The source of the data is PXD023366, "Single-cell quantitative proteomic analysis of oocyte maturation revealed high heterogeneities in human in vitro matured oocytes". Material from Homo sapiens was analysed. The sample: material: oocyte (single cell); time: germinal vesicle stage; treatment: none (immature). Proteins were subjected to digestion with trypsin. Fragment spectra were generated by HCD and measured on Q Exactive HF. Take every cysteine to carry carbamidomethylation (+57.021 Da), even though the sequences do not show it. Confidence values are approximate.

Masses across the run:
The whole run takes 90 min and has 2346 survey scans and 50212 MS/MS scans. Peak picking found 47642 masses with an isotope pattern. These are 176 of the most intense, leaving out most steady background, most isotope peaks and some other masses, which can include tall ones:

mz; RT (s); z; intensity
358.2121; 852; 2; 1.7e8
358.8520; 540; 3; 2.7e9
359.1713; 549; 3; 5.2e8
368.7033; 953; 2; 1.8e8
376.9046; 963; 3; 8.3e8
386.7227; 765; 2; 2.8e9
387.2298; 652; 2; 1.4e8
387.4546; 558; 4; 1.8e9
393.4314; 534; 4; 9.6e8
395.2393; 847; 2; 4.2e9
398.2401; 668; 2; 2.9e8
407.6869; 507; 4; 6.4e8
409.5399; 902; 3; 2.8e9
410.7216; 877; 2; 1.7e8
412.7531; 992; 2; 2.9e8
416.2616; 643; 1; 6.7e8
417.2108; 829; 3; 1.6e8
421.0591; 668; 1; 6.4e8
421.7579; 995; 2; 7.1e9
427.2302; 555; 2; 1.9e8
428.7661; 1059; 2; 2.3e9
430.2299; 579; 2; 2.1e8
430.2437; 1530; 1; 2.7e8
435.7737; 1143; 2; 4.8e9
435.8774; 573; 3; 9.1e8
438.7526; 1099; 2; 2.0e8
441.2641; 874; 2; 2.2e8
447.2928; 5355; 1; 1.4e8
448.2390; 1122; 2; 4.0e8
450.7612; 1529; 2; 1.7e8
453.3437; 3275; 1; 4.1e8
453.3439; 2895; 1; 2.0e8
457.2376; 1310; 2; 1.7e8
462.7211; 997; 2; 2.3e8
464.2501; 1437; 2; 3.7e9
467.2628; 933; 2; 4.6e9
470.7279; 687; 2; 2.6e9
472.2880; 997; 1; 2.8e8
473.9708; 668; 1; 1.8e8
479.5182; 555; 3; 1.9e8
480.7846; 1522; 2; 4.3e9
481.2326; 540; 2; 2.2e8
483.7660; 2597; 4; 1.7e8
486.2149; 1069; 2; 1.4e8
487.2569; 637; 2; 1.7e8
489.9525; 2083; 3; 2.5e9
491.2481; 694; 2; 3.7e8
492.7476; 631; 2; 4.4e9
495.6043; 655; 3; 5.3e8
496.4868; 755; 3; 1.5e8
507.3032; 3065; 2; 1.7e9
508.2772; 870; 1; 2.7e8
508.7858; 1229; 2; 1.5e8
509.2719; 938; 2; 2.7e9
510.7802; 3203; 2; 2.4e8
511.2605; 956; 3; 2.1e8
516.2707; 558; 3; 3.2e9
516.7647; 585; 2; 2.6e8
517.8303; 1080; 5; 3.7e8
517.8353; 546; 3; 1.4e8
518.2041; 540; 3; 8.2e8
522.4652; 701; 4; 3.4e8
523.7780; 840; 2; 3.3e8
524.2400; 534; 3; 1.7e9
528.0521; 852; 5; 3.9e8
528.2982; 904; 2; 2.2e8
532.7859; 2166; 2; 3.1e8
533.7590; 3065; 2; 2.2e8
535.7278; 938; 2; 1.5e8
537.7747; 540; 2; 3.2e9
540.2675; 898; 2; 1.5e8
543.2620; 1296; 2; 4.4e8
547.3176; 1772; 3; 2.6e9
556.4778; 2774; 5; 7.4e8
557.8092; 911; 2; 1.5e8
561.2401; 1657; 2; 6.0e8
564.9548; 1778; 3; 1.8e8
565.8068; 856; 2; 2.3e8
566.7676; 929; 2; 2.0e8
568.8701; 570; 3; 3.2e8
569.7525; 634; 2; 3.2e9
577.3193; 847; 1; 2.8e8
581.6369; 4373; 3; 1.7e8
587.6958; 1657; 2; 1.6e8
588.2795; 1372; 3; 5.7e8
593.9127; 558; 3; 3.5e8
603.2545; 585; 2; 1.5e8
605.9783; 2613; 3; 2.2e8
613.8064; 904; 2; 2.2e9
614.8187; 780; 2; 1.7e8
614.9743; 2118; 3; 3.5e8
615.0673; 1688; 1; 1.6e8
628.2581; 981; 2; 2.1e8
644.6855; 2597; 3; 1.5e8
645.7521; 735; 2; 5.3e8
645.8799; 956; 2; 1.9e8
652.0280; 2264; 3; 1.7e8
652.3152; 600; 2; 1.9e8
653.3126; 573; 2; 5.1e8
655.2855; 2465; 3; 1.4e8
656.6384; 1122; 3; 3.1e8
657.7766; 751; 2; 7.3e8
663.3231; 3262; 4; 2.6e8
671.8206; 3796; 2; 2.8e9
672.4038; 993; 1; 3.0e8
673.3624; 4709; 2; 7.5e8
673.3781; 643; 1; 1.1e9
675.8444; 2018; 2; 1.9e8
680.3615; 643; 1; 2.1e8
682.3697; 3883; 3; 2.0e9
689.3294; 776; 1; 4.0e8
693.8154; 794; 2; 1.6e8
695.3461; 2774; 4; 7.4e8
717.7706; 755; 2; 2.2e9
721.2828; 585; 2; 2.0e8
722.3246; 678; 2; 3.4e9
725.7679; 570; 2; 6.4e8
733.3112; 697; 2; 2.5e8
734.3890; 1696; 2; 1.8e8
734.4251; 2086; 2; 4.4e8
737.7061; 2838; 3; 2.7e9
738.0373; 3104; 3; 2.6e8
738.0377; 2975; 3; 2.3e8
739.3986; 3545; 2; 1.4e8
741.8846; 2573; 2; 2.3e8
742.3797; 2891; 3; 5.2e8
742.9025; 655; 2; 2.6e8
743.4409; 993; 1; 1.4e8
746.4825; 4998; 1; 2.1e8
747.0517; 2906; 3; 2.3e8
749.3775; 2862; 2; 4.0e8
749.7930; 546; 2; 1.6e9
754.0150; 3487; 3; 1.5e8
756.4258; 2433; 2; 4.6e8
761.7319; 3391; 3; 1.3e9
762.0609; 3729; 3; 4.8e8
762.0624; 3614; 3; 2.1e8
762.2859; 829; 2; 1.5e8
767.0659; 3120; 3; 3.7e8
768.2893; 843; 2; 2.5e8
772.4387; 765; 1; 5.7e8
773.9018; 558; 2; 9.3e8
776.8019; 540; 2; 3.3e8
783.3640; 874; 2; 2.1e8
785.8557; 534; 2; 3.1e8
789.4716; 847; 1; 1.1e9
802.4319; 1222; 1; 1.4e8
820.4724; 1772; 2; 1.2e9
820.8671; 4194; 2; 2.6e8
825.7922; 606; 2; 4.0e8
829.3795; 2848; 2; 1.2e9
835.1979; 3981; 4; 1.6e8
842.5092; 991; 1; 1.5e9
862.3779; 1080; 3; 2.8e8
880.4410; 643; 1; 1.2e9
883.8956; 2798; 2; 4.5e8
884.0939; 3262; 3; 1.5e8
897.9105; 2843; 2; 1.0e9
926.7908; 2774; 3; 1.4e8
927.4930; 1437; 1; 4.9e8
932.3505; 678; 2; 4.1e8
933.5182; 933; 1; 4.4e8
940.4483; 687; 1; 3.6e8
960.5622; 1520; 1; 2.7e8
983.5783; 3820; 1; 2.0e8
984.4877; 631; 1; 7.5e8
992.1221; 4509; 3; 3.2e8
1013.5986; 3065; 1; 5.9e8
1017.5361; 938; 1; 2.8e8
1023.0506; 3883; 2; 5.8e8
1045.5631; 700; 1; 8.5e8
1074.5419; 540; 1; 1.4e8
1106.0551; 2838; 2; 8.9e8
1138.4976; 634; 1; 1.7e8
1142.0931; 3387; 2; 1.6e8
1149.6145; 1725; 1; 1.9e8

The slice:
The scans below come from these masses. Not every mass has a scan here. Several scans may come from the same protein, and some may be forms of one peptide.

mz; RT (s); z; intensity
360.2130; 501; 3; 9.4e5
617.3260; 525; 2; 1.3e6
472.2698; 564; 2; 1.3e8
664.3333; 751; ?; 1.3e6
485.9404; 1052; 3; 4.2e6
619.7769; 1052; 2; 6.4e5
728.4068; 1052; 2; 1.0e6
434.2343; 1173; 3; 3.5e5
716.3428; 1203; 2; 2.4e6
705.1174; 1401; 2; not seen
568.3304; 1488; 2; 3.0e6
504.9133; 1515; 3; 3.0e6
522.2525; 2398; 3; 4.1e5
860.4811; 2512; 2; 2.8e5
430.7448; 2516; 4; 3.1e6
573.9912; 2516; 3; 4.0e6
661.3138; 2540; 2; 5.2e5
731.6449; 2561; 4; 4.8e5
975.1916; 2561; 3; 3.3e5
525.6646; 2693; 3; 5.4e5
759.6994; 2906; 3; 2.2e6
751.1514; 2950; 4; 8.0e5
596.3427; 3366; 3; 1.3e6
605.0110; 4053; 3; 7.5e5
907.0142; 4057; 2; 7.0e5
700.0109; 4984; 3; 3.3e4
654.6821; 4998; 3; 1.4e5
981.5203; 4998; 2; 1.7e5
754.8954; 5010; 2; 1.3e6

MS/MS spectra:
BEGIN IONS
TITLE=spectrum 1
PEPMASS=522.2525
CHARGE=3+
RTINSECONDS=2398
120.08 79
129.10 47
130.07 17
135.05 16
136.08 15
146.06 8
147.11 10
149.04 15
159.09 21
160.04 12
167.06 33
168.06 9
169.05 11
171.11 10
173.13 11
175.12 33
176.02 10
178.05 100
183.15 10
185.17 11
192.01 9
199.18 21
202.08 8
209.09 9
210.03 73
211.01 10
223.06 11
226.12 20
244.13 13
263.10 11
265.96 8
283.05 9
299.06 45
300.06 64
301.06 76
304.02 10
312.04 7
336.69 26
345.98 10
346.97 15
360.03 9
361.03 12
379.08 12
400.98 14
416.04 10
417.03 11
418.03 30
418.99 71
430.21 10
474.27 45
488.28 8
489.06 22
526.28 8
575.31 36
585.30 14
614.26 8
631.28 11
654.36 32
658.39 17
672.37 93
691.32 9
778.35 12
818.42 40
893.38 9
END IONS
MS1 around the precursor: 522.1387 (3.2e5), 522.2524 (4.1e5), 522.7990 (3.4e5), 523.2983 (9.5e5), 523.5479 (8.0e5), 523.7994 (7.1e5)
Possible identities: {"DKWSNFDPTGLER": 0.99}
Source protein: ATPase family AAA domain-containing protein 3A (ATAD3A, Q9NVI7) (or a close relative)
Peaks accounted for: {"120.08": "imm F", "159.09": "imm W", "175.12": "y1", "226.12": "b2-18", "244.13": "b2", "336.69": "y6^2", "430.21": "b3", "474.27": "y4", "575.31": "y5", "614.26": "b5-17", "631.28": "b5", "654.36": "y6-18", "672.37": "y6", "778.35": "b6", "893.38": "b7"}

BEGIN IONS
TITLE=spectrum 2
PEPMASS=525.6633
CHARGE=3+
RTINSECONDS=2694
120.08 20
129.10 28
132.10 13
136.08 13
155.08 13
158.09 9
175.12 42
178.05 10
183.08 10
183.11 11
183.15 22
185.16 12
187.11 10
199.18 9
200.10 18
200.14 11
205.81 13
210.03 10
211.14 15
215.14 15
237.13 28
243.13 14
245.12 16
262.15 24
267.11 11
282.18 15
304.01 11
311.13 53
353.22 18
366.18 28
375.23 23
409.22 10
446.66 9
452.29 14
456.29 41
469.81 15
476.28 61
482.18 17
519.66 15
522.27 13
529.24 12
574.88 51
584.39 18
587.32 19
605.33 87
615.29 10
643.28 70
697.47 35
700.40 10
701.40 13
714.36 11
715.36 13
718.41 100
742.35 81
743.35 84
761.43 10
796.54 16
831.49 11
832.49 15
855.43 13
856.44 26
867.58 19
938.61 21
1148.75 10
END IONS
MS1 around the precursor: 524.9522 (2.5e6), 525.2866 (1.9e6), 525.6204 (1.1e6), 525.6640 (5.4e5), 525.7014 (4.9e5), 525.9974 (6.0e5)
Possible identities: {"QAQVPLAAVIKPLAR": 0.99}
Source protein: Protein transport protein Sec24C (SEC24C, P53992)
Peaks accounted for: {"158.09": "y1-17", "175.12": "y1", "183.08": "b2-17", "200.10": "b2", "282.18": "int(PLA)", "311.13": "b3-17", "353.22": "int(PLAA)", "409.22": "b4-18", "452.29": "int(PLAAV)", "456.29": "y4", "469.81": "y9^2", "519.66": "prec-18^3", "574.88": "y11^2", "584.39": "y5", "697.47": "y6", "761.43": "b8-18", "796.54": "y7", "867.58": "y8", "938.61": "y9", "1148.75": "y11"}
Likely also present: VHEYNVLLETLSR/3 at m/z 524.95, with b2 237.13, y2 262.15, b3 366.18, y3 375.23, y4 476.28, b4 529.24, y5 605.33, b5 643.28, y6 718.41, b6 742.35, y7 831.49, b7 855.43

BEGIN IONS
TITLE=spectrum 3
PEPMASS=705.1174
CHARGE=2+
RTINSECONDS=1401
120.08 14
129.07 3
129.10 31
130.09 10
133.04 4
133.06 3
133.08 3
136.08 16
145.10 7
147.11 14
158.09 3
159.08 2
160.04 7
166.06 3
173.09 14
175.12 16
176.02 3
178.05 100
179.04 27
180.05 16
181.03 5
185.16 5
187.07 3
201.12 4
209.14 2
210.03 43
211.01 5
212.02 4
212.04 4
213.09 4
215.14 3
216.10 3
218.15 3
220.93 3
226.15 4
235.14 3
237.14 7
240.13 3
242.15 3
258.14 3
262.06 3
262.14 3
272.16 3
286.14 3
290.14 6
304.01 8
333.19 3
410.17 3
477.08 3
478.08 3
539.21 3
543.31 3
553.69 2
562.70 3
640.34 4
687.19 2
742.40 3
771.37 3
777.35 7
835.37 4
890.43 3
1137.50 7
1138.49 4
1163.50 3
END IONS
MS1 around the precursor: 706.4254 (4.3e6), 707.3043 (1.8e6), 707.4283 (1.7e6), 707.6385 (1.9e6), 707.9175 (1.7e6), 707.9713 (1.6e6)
Possible identities: not identified

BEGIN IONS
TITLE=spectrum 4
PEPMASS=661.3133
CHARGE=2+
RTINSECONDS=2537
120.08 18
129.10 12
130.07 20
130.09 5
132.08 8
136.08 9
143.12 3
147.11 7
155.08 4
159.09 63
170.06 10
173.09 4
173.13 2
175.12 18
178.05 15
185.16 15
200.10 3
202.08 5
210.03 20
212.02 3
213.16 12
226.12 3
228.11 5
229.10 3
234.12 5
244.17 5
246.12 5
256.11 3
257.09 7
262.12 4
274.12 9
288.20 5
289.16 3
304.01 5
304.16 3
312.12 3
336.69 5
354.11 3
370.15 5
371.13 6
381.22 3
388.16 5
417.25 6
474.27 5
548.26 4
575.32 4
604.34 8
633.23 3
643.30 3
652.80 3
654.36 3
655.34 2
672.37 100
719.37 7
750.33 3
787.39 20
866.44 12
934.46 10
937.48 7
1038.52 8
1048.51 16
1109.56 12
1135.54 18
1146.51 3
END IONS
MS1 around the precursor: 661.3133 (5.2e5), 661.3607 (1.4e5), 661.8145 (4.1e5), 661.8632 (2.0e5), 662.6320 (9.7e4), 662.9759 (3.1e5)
Relative to scan 1, the neutral mass is about 243.12 Da lighter. The peaks in common include that scan's y1, y4, y5, y6 and y6^2. Shifted by that mass: that scan's b5 to 388.16 (b3 here).
Possible identities: {"WSNFDPTGLER": 0.99}
Source protein: ATPase family AAA domain-containing protein 3A (ATAD3A, Q9NVI7) (or a close relative)
Peaks accounted for: {"120.08": "imm F", "159.09": "imm W", "175.12": "y1", "202.08": "int(SN)", "234.12": "int(NF-28)", "246.12": "a2", "256.11": "b2-18", "262.12": "int(NF)", "274.12": "b2", "304.16": "y2", "336.69": "y6^2", "370.15": "b3-18", "371.13": "b3-17", "388.16": "b3", "417.25": "y3", "474.27": "y4", "575.32": "y5", "633.23": "b5-17", "652.80": "prec-17^2", "654.36": "y6-18", "655.34": "y6-17", "672.37": "y6", "787.39": "y7", "934.46": "y8", "1048.51": "y9", "1135.54": "y10"}
Likely also present: VLATAFDTTLGGR/2 at m/z 661.36, with b2 213.16, y3 289.16, y6 604.34, y7 719.37, y8 866.44, y9 937.48, y10 1038.52, y11 1109.56

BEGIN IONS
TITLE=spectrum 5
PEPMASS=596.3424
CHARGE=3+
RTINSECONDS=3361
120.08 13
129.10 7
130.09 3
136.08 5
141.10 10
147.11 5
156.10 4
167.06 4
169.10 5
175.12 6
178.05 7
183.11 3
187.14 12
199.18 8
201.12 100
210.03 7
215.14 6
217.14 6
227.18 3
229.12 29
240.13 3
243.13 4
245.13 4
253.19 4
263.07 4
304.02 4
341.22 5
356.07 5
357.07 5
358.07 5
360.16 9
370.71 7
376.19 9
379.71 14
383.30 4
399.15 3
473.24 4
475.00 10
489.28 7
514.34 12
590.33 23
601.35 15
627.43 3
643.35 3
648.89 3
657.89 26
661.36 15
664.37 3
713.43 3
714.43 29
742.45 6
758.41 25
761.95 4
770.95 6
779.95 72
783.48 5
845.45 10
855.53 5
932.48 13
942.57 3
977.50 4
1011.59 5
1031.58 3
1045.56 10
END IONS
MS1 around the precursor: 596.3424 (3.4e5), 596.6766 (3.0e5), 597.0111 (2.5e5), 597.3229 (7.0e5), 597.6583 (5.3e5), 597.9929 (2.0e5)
Possible identities: no confident match

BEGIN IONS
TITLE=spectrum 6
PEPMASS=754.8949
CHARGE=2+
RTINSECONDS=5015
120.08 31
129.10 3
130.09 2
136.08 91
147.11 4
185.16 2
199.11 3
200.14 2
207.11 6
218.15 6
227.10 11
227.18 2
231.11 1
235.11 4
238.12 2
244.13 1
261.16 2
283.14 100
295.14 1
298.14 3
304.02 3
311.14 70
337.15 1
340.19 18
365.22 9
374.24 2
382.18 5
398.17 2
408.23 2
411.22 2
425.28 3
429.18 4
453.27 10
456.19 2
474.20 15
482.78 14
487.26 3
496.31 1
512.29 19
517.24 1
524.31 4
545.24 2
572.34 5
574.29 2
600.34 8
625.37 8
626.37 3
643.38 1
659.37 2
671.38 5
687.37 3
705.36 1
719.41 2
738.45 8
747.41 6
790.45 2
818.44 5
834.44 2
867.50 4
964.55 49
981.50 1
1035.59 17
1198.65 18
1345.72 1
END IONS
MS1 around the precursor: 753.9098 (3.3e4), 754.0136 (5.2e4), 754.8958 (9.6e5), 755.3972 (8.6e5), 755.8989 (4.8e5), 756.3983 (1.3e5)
Possible identities: not identified

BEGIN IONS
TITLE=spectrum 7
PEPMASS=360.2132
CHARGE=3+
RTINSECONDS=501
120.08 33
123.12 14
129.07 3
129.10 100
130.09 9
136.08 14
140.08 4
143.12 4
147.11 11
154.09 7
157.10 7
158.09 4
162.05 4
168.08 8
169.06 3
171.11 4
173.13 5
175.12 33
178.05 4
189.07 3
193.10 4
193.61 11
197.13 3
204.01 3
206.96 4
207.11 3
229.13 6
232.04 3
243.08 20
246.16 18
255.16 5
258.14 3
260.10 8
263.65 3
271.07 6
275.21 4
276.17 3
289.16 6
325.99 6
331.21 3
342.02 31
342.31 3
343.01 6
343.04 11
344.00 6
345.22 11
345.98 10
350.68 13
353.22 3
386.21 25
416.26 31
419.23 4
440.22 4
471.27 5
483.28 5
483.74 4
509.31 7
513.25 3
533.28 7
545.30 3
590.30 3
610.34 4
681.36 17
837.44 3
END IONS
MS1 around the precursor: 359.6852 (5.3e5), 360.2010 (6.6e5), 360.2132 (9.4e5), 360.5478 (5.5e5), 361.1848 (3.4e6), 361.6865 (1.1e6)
Possible identities: {"LKGVGDSFKK": 0.99}
Source protein: Hypoxia up-regulated protein 1 (HYOU1, Q9Y4L1)
Peaks accounted for: {"120.08": "imm F", "129.10": "y1-18", "130.09": "y1-17", "147.11": "y1", "255.16": "y4^2", "275.21": "y2", "419.23": "y8^2", "483.28": "y9^2", "509.31": "y4", "681.36": "y6", "837.44": "y8"}

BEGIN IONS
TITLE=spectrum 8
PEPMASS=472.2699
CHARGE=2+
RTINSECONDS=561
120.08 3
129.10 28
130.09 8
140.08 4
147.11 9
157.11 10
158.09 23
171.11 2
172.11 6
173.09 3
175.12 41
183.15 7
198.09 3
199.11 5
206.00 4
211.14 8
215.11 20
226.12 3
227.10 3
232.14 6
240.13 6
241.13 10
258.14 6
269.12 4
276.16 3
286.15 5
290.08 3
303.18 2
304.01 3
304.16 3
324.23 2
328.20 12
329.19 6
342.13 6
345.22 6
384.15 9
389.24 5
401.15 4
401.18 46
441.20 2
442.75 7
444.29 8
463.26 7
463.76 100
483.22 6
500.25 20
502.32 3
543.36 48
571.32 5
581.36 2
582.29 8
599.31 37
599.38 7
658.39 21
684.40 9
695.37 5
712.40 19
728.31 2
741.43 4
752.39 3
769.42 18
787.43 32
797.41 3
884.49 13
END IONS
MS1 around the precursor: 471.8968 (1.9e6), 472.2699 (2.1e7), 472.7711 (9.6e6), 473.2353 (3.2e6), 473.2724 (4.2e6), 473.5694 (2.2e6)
Possible identities: {"REDVVLGR": 0.99}
Source protein: T-cell leukemia/lymphoma protein 1A (TCL1A, P56279)
Peaks accounted for: {"157.11": "y1-18", "158.09": "y1-17", "171.11": "int(LG)", "175.12": "y1", "215.11": "y2-17", "232.14": "y2", "269.12": "b2-17", "286.15": "b2", "328.20": "y3-17", "345.22": "y3", "384.15": "b3-17", "401.18": "b3", "444.29": "y4", "463.26": "prec-18^2", "463.76": "prec-17^2", "483.22": "b4-17", "500.25": "b4", "543.36": "y5", "571.32": "a5", "582.29": "b5-17", "599.31": "b5", "658.39": "y6", "684.40": "a6", "695.37": "b6-17", "712.40": "b6", "741.43": "a7", "752.39": "b7-17", "769.42": "b7", "787.43": "y7"}

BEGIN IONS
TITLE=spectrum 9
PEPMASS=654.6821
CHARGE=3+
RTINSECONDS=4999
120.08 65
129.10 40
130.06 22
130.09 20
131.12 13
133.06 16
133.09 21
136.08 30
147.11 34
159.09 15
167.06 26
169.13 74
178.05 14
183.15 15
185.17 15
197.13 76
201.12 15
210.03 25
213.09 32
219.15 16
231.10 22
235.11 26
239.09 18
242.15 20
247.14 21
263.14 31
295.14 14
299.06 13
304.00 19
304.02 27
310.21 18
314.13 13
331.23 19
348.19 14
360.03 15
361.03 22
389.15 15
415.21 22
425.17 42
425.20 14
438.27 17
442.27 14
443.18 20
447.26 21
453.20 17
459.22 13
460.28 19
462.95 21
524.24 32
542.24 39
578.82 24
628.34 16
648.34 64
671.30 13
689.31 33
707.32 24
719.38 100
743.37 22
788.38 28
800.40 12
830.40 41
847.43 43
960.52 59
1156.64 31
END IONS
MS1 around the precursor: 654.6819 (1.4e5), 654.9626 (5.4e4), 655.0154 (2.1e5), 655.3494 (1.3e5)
Possible identities: {"ETETVFVPVIQAGMEALK": 0.99}
Source protein: Protein transport protein Sec24C (SEC24C, P53992)
Peaks accounted for: {"120.08": "imm F", "129.10": "y1-18", "130.09": "y1-17", "147.11": "y1", "169.13": "int(VP-28)", "197.13": "int(VP)", "201.12": "int(TV)", "213.09": "b2-18", "219.15": "int(VF-28)", "231.10": "b2", "242.15": "int(IQ)", "247.14": "int(VF)", "310.21": "int(PVI)", "331.23": "y3", "348.19": "int(TVF)", "389.15": "int(AGME)", "415.21": "y8-18^2", "438.27": "int(PVIQ)", "443.18": "b4-18", "447.26": "int(TVFV)", "460.28": "y4", "542.24": "b5-18", "578.82": "y11^2", "648.34": "y6", "689.31": "b6-18", "707.32": "b6", "719.38": "y7", "788.38": "b7-18", "830.40": "y8-17", "847.43": "y8", "960.52": "y9", "1156.64": "y11"}

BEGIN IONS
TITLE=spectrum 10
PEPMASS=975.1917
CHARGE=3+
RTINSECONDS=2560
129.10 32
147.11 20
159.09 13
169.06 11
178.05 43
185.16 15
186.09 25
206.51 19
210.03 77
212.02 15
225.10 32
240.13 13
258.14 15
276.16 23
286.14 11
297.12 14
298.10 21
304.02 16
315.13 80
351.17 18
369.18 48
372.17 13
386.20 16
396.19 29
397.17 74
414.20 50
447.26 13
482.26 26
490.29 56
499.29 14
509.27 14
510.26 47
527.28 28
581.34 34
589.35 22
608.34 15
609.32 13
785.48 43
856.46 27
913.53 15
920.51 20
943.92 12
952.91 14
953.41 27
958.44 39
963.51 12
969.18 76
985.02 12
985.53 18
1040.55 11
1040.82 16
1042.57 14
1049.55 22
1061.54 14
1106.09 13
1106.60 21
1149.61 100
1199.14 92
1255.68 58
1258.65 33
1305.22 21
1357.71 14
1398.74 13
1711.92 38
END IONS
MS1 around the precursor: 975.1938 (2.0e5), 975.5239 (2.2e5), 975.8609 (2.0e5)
Possible identities: {"QGEVIVSIEEKPKEVSEEQPVVTLEK": 0.99}
Source protein: Nuclear autoantigenic sperm protein (NASP, P49321)
Peaks accounted for: {"129.10": "y1-18", "147.11": "y1", "169.06": "b2-17", "186.09": "b2", "258.14": "y2-18", "276.16": "y2", "286.14": "int(GEV)", "297.12": "b3-18", "298.10": "b3-17", "315.13": "b3", "386.20": "a4", "396.19": "b4-18", "397.17": "b4-17", "414.20": "b4", "490.29": "y4", "499.29": "a5", "509.27": "b5-18", "510.26": "b5-17", "527.28": "b5", "589.35": "y5", "608.34": "b6-18", "609.32": "b6-17", "785.48": "y7", "856.46": "y15^2", "913.53": "y8", "920.51": "y16^2", "969.18": "prec-18^3", "985.02": "y17^2", "985.53": "y17^2+i", "1040.55": "y18-18^2", "1042.57": "y9", "1049.55": "y18^2", "1061.54": "b19-17^2", "1106.09": "y19^2", "1106.60": "y19^2+i", "1149.61": "y20^2", "1199.14": "y21^2", "1255.68": "y22^2", "1258.65": "y11", "1305.22": "y23^2", "1357.71": "y12", "1711.92": "y15"}

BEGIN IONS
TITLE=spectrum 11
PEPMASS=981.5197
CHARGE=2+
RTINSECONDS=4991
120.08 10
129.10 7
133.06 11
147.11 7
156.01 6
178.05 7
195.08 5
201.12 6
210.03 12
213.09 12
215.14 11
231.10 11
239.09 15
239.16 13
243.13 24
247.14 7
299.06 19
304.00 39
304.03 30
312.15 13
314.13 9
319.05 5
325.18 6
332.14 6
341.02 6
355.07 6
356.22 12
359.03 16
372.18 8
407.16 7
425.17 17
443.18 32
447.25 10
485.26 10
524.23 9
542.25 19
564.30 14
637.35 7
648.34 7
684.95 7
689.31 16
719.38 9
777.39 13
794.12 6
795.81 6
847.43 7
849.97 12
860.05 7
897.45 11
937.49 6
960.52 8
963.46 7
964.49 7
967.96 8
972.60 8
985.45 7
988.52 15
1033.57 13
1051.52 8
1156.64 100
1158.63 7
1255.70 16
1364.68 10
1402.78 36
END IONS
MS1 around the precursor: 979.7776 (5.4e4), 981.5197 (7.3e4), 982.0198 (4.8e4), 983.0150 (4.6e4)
Same neutral mass as scan 9, in a different charge state and at about the same time. The peaks in common include scan 9's b2, y1, y6, y7, y8, y9 and y11.
Possible identities: {"ETETVFVPVIQAGMEALK": 0.95}
Source protein: Protein transport protein Sec24C (SEC24C, P53992)
Peaks accounted for: {"120.08": "imm F", "129.10": "y1-18", "147.11": "y1", "213.09": "b2-18", "231.10": "b2", "332.14": "a3", "443.18": "b4-18", "542.25": "b5-18", "648.34": "y6", "689.31": "b6-18", "719.38": "y7", "847.43": "y8", "960.52": "y9", "1156.64": "y11", "1255.70": "y12", "1402.78": "y13"}

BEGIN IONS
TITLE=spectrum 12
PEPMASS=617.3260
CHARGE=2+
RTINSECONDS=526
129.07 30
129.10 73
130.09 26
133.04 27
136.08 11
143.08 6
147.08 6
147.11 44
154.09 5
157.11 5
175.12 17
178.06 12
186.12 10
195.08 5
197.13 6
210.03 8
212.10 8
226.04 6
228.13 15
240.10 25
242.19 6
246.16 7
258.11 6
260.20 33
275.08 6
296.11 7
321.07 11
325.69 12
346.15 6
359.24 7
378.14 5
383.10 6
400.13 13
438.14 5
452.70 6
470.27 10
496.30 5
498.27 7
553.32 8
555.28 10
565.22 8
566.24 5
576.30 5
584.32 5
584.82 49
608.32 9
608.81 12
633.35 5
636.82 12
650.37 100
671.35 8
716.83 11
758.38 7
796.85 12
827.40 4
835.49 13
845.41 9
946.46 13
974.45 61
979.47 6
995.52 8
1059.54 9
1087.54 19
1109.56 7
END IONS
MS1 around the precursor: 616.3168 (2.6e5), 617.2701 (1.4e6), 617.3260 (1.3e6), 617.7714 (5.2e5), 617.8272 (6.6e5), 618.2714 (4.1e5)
Possible identities: {"RGQETVSSELK": 0.99}
Source protein: Growth/differentiation factor 9 (GDF9, O60383)
Peaks accounted for: {"129.10": "y1-18", "130.09": "y1-17", "147.11": "y1", "242.19": "y2-18", "260.20": "y2", "608.32": "prec-18^2", "608.81": "prec-17^2", "671.35": "b6", "758.38": "b7", "827.40": "b8-18", "845.41": "b8", "946.46": "a9", "974.45": "b9", "1059.54": "a10", "1087.54": "b10"}

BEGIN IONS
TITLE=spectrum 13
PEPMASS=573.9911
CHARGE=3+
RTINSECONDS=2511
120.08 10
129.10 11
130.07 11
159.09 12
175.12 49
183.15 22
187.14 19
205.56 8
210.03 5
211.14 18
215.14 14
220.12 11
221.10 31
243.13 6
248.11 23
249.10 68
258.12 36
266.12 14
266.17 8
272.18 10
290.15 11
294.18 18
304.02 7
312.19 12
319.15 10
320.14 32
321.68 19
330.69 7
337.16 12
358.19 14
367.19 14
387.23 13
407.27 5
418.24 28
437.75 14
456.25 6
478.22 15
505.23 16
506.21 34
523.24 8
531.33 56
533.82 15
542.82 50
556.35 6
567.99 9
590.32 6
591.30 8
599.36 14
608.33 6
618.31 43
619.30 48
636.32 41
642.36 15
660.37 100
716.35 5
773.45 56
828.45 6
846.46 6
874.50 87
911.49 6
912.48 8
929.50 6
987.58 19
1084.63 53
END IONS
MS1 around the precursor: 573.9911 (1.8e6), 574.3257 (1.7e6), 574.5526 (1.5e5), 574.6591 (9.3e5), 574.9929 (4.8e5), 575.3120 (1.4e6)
Possible identities: {"QHAWLPLTIEIKDR": 0.99}
Source protein: T-cell leukemia/lymphoma protein 1A (TCL1A, P56279)
Peaks accounted for: {"159.09": "imm W", "175.12": "y1", "183.15": "int(LP-28)", "187.14": "int(LT-28)", "211.14": "int(LP)", "215.14": "int(LT)", "243.13": "int(IE)", "248.11": "b2-18", "249.10": "b2-17", "258.12": "int(AW)", "266.12": "b2", "266.17": "y4^2", "290.15": "y2", "294.18": "int(PLT-18)", "312.19": "int(PLT)", "319.15": "b3-18", "320.14": "b3-17", "321.68": "y5-18^2", "330.69": "y5^2", "337.16": "b3", "358.19": "b6-18^2", "367.19": "b6^2", "387.23": "y6^2", "418.24": "y3", "437.75": "y7^2", "505.23": "b4-18", "506.21": "b4-17", "523.24": "b4", "531.33": "y4", "533.82": "y9-18^2", "542.82": "y9^2", "567.99": "prec-18^3", "599.36": "y10^2", "608.33": "a5", "618.31": "b5-18", "619.30": "b5-17", "636.32": "b5", "642.36": "y5-18", "660.37": "y5", "716.35": "b6-17", "773.45": "y6", "828.45": "b7-18", "846.46": "b7", "874.50": "y7", "929.50": "b8-18", "987.58": "y8", "1084.63": "y9"}

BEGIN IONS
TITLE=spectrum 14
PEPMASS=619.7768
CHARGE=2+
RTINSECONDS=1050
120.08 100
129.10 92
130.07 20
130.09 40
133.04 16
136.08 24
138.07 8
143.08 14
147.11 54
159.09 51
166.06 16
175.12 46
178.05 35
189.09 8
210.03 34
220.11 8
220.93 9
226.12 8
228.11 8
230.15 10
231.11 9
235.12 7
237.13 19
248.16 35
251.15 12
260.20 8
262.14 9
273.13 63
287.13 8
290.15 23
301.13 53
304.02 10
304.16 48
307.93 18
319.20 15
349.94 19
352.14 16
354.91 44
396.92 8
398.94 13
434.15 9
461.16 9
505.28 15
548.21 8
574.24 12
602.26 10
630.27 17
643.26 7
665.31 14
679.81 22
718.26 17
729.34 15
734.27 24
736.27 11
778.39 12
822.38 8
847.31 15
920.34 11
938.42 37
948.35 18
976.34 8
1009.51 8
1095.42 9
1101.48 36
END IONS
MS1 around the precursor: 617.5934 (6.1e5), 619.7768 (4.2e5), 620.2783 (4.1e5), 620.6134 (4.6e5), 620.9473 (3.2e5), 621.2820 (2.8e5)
Possible identities: {"HYCLCWATK": 0.99}
Source protein: Leucine carboxyl methyltransferase 1 (LCMT1, Q9UIC8)
Peaks accounted for: {"129.10": "y1-18", "130.09": "y1-17", "133.04": "imm C(cam)", "136.08": "imm Y", "147.11": "y1", "159.09": "imm W", "230.15": "y2-18", "248.16": "y2", "273.13": "a2", "301.13": "b2", "319.20": "y3", "434.15": "int(CLC)", "461.16": "b3", "505.28": "y4", "574.24": "b4", "665.31": "y5", "734.27": "b5", "778.39": "y6", "938.42": "y7", "1101.48": "y8"}

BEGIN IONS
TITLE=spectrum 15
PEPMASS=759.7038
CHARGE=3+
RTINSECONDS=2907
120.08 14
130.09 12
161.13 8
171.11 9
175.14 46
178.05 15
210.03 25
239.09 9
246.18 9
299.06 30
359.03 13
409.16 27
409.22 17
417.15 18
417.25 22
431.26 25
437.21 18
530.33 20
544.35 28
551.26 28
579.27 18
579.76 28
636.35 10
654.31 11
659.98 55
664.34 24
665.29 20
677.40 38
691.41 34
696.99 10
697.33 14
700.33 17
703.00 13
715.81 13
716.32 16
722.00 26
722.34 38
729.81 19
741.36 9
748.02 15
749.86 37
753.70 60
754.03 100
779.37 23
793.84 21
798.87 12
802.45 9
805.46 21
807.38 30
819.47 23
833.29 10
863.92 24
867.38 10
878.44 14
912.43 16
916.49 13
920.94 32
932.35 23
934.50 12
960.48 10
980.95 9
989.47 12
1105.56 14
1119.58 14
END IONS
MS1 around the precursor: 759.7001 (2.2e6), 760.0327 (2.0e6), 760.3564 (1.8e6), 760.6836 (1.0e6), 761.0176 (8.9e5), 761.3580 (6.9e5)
Possible identities: {"LGEHNIKVLEGNEQFINAAK with an iron(III) ion in place of three protons (+52.911 Da); the site is not settled": 0.40}
Source protein: Trypsin-3 (PRSS3, P35030), if the peptide is right
Peaks accounted for: {"120.08": "imm F", "130.09": "y1-17", "171.11": "b2", "409.22": "a4", "437.21": "b4", "551.26": "b5", "636.35": "a6", "659.98": "y17^3", "664.34": "b6", "703.00": "y18^3", "722.00": "y19^3", "722.34": "y19^3+i", "753.70": "prec-18^3", "754.03": "prec-17^3", "807.38": "y14^2", "863.92": "y15^2", "912.43": "y16-17^2", "920.94": "y16^2", "989.47": "y17^2"}

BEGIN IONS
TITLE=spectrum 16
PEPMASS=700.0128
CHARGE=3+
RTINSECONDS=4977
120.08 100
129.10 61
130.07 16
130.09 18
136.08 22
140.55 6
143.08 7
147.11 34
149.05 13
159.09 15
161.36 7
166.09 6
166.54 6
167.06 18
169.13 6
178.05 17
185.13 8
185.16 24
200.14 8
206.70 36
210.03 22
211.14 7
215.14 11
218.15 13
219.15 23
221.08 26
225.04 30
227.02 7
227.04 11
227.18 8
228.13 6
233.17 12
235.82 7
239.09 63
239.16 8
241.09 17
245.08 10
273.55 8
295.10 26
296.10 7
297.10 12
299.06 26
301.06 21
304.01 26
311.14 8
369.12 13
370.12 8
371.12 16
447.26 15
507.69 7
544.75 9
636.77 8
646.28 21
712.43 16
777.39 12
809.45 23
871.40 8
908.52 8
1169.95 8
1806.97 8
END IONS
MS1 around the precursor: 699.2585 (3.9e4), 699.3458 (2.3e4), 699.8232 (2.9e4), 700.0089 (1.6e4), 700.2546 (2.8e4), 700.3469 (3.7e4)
Possible identities: none found

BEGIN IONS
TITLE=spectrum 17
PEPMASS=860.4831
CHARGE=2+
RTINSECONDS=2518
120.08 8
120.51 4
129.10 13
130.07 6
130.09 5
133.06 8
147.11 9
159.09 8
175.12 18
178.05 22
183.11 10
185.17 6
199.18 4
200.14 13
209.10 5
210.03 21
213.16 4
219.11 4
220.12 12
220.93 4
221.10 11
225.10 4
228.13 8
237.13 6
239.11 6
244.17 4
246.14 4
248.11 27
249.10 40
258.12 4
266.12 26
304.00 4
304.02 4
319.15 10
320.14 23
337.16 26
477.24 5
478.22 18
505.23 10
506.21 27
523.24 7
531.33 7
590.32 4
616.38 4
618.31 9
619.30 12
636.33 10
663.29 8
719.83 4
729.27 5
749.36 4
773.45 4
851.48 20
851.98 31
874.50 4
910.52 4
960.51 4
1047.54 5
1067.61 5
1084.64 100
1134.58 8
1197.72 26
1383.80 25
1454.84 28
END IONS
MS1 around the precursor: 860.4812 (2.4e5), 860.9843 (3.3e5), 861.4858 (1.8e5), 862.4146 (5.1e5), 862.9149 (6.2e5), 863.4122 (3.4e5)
Same neutral mass as scan 13, at another charge and at about the same time. The peaks in common include scan 13's b3, b4, b5, y1, y4, y6, y7 and y9.
Possible identities: {"QHAWLPLTIEIKDR": 0.99}
Source protein: T-cell leukemia/lymphoma protein 1A (TCL1A, P56279)
Peaks accounted for: {"159.09": "imm W", "175.12": "y1", "209.10": "int(HA)", "248.11": "b2-18", "249.10": "b2-17", "258.12": "int(AW)", "266.12": "b2", "319.15": "b3-18", "320.14": "b3-17", "337.16": "b3", "505.23": "b4-18", "506.21": "b4-17", "523.24": "b4", "531.33": "y4", "618.31": "b5-18", "619.30": "b5-17", "636.33": "b5", "773.45": "y6", "851.48": "prec-18^2", "851.98": "prec-18^2+i", "874.50": "y7", "1067.61": "y9-17", "1084.64": "y9", "1197.72": "y10", "1383.80": "y11", "1454.84": "y12"}

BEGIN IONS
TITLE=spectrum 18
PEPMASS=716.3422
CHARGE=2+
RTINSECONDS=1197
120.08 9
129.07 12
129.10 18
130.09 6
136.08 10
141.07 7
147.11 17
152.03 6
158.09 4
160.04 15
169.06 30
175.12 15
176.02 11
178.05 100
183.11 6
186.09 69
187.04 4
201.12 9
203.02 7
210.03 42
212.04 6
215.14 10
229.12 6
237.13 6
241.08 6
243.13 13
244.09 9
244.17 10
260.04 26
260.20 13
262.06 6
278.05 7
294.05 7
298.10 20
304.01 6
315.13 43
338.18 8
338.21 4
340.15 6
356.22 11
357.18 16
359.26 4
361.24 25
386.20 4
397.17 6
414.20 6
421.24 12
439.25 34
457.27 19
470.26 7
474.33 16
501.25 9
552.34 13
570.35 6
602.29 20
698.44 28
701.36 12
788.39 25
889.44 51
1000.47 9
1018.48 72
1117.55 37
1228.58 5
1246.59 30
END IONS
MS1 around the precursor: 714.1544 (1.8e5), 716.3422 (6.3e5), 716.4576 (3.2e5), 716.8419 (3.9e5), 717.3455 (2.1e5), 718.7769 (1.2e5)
Possible identities: {"GQEVETSVTYYR": 0.99}
Source protein: Cytochrome b5 type B (CYB5B, O43169)
Peaks accounted for: {"136.08": "imm Y", "158.09": "a2", "169.06": "b2-17", "175.12": "y1", "183.11": "int(VT-18)", "186.09": "b2", "201.12": "int(VT)", "229.12": "int(EV)", "298.10": "b3-17", "315.13": "b3", "338.18": "y2", "357.18": "int(QEV)", "386.20": "a4", "397.17": "b4-17", "414.20": "b4", "501.25": "y3", "602.29": "y4", "701.36": "y5", "788.39": "y6", "889.44": "y7", "1000.47": "y8-18", "1018.48": "y8", "1117.55": "y9", "1228.58": "y10-18", "1246.59": "y10"}

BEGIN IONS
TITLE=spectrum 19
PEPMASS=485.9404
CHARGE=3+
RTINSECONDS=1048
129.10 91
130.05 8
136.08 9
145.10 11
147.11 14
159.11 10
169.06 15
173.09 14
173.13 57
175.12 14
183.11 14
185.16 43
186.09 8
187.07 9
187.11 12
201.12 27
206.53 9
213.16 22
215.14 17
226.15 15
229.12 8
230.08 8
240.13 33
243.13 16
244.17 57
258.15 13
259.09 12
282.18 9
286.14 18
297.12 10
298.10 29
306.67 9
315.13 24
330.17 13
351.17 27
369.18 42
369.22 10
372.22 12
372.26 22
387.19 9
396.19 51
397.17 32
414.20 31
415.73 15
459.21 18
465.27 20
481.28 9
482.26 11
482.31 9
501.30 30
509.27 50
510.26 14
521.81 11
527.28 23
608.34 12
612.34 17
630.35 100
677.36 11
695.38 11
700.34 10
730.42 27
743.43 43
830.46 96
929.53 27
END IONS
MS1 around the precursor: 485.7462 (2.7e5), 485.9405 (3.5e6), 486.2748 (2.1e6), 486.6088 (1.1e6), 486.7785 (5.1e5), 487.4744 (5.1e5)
Relative to scan 10, the neutral mass is about 1467.75 Da lighter. Shared peaks include scan 10's b2, b3, b4, b5 and y1. Shifted by that mass, divided by the ion's charge: scan 10's y15 to 244.17 (y2 here), y19^2 to 372.22 (y6^2 here), y20^2 to 415.73 (y7^2 here), y21^2 to 465.27 (y8^2 here), y22^2 to 521.81 (y9^2 here).
Possible identities: {"QGEVIVSIEEKPK": 0.99}
Source protein: Nuclear autoantigenic sperm protein (NASP, P49321)
Peaks accounted for: {"129.10": "y1-18", "147.11": "y1", "159.11": "int(VS-28)", "169.06": "b2-17", "173.13": "int(SI-28)", "183.11": "int(SI-18)", "185.16": "int(VI-28)", "186.09": "b2", "187.07": "int(GE)", "187.11": "int(VS)", "201.12": "int(SI)", "213.16": "int(VI)", "215.14": "int(IE-28)", "226.15": "y2-18", "229.12": "int(EV)", "240.13": "int(EK-18)", "243.13": "int(IE)", "244.17": "y2", "258.15": "int(EK)", "259.09": "int(EE)", "286.14": "int(GEV)", "297.12": "b3-18", "298.10": "b3-17", "306.67": "y5-18^2", "315.13": "b3", "330.17": "int(SIE)", "369.18": "int(EEK-18)", "372.22": "y6^2", "372.26": "y3", "387.19": "int(EEK)", "396.19": "b4-18", "397.17": "b4-17", "414.20": "b4", "415.73": "y7^2", "459.21": "int(SIEE)", "465.27": "y8^2", "501.30": "y4", "509.27": "b5-18", "510.26": "b5-17", "521.81": "y9^2", "527.28": "b5", "608.34": "b6-18", "612.34": "y5-18", "630.35": "y5", "695.38": "b7-18", "743.43": "y6", "830.46": "y7", "929.53": "y8"}

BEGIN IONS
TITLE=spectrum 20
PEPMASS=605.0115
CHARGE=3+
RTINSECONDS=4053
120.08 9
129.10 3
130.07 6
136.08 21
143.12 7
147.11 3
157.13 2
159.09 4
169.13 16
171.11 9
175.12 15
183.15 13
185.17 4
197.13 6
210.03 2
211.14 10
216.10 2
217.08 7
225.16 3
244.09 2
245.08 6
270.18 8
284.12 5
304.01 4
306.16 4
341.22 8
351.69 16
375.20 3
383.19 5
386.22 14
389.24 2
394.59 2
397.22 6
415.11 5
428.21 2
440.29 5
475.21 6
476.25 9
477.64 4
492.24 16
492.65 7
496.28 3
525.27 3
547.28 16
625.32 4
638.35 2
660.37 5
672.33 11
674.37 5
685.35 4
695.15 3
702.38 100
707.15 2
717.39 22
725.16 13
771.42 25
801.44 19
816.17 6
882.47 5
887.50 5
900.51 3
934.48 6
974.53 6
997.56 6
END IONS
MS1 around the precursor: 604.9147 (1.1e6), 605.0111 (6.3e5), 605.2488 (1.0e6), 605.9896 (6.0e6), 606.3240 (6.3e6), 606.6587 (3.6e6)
Possible identities: {"GLVAVITGGASGLGLATAER": 0.99}
Source protein: 3-hydroxyacyl-CoA dehydrogenase type-2 (HSD17B10, Q99714)
Peaks accounted for: {"143.12": "a2", "171.11": "b2", "175.12": "y1", "216.10": "int(TGG)", "270.18": "b3", "341.22": "b4", "375.20": "y3", "440.29": "b5", "476.25": "y4", "547.28": "y5", "660.37": "y6", "717.39": "y7", "887.50": "y9", "974.53": "y10"}
Likely also present: LAQDPFPLYPGEVLEK/3 at m/z 605.99, with y1 147.11, y3 389.24, b4 428.21, b5 525.27, b6 672.33, y6 674.37, y7 771.42, b8 882.47, y8 934.48

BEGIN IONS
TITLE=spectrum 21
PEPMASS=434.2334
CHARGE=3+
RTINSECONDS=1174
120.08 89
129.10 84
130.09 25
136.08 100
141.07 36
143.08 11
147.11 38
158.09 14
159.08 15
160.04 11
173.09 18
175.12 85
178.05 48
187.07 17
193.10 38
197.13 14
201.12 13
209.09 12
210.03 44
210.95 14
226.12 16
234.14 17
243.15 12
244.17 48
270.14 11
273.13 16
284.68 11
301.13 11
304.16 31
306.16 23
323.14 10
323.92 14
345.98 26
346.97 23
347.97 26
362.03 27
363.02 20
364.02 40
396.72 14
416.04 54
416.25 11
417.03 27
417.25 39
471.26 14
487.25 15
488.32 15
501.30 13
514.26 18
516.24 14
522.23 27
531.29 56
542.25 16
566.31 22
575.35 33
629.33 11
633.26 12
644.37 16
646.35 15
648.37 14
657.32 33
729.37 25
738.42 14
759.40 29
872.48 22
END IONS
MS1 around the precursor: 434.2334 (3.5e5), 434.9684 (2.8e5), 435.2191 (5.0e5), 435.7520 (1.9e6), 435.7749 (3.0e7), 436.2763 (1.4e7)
Possible identities: {"ADNKLDINLER": 0.99}
Source protein: Coiled-coil domain-containing protein 90B, mitochondrial (CCDC90B, Q9GZT6)
Peaks accounted for: {"158.09": "y1-17", "159.08": "a2", "175.12": "y1", "187.07": "b2", "304.16": "y2", "417.25": "y3", "471.26": "int(DNKL)", "514.26": "y4-17", "531.29": "y4", "629.33": "a6", "644.37": "y5", "657.32": "b6", "759.40": "y6", "872.48": "y7"}

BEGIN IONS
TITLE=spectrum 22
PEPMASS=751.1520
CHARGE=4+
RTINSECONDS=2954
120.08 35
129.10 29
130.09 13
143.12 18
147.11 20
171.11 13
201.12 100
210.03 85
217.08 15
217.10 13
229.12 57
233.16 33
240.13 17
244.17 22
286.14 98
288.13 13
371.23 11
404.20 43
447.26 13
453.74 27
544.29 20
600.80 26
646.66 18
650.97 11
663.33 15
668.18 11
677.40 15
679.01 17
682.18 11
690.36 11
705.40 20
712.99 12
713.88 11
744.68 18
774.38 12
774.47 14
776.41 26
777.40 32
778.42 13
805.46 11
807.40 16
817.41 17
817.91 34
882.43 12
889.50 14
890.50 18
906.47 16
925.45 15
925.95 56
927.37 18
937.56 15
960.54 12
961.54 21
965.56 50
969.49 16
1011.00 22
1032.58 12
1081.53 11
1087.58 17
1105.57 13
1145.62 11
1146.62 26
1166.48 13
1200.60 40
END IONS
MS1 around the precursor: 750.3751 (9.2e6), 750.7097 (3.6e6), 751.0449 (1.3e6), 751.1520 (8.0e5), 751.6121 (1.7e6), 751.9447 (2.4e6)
Possible identities: {"FIPRPPSVAPPPMVAEIPSAGTGPGSKGER with an M+2 precursor": 0.30}
Source protein: Y-box-binding protein 2 (YBX2, Q9Y2T7), if the peptide is right
Peaks accounted for: {"120.08": "imm F", "233.16": "a2", "600.80": "y13^2", "646.66": "y20^3", "679.01": "y21^3", "713.88": "y29^4", "937.56": "a9", "965.56": "b9", "969.49": "y20^2", "1200.60": "y13"}

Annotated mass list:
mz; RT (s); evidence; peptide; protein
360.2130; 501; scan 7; LKGVGDSFKK; HYOU1
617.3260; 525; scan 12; RGQETVSSELK; GDF9
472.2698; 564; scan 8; REDVVLGR; TCL1A
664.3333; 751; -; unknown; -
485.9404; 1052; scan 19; QGEVIVSIEEKPK; NASP
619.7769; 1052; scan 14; HYCLCWATK; LCMT1
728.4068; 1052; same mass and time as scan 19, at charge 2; QGEVIVSIEEKPK; NASP
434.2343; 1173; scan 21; ADNKLDINLER; CCDC90B
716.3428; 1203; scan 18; GQEVETSVTYYR; CYB5B
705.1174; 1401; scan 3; unknown; -
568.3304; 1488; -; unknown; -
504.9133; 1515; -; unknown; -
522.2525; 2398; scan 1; DKWSNFDPTGLER; ATAD3A (or a close relative)
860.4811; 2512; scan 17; QHAWLPLTIEIKDR; TCL1A
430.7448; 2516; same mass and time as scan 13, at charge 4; QHAWLPLTIEIKDR; TCL1A
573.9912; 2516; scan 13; QHAWLPLTIEIKDR; TCL1A
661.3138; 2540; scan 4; WSNFDPTGLER; ATAD3A (or a close relative)
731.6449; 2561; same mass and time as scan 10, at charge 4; QGEVIVSIEEKPKEVSEEQPVVTLEK; NASP
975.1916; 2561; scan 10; QGEVIVSIEEKPKEVSEEQPVVTLEK; NASP
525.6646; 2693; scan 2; QAQVPLAAVIKPLAR; SEC24C
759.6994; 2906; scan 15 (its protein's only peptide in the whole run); LGEHNIKVLEGNEQFINAAK and an iron(III) ion in place of three protons (+52.911 Da), position not fixed by the fragments (only a guess); PRSS3, if the peptide is right (rests on one peptide)
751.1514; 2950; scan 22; FIPRPPSVAPPPMVAEIPSAGTGPGSKGER with an M+2 precursor (only a guess); YBX2, if the peptide is right
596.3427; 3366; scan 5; unknown; -
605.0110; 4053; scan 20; GLVAVITGGASGLGLATAER; HSD17B10
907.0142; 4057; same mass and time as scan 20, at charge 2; GLVAVITGGASGLGLATAER; HSD17B10
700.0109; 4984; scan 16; unknown; -
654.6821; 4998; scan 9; ETETVFVPVIQAGMEALK; SEC24C
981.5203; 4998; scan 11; ETETVFVPVIQAGMEALK; SEC24C
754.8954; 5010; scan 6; unknown; -

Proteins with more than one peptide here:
- Scans 1 and 4: 2 peptides of ATPase family AAA domain-containing protein 3A (ATAD3A, Q9NVI7). These scans cover residues 45-57 of its 586 residues. Each could also come from a close relative.
- Scans 2, 9 and 11: 2 peptides of Protein transport protein Sec24C (SEC24C, P53992). These scans cover residues 390-404 and 614-631 of its 1094 residues.
- Scans 8, 13 and 17: 2 peptides of T-cell leukemia/lymphoma protein 1A (TCL1A, P56279). These scans cover residues 31-44 and 53-60 of its 114 residues.
- Scans 10 and 19: 2 peptides of Nuclear autoantigenic sperm protein (NASP, P49321). These scans cover residues 263-288 of its 788 residues.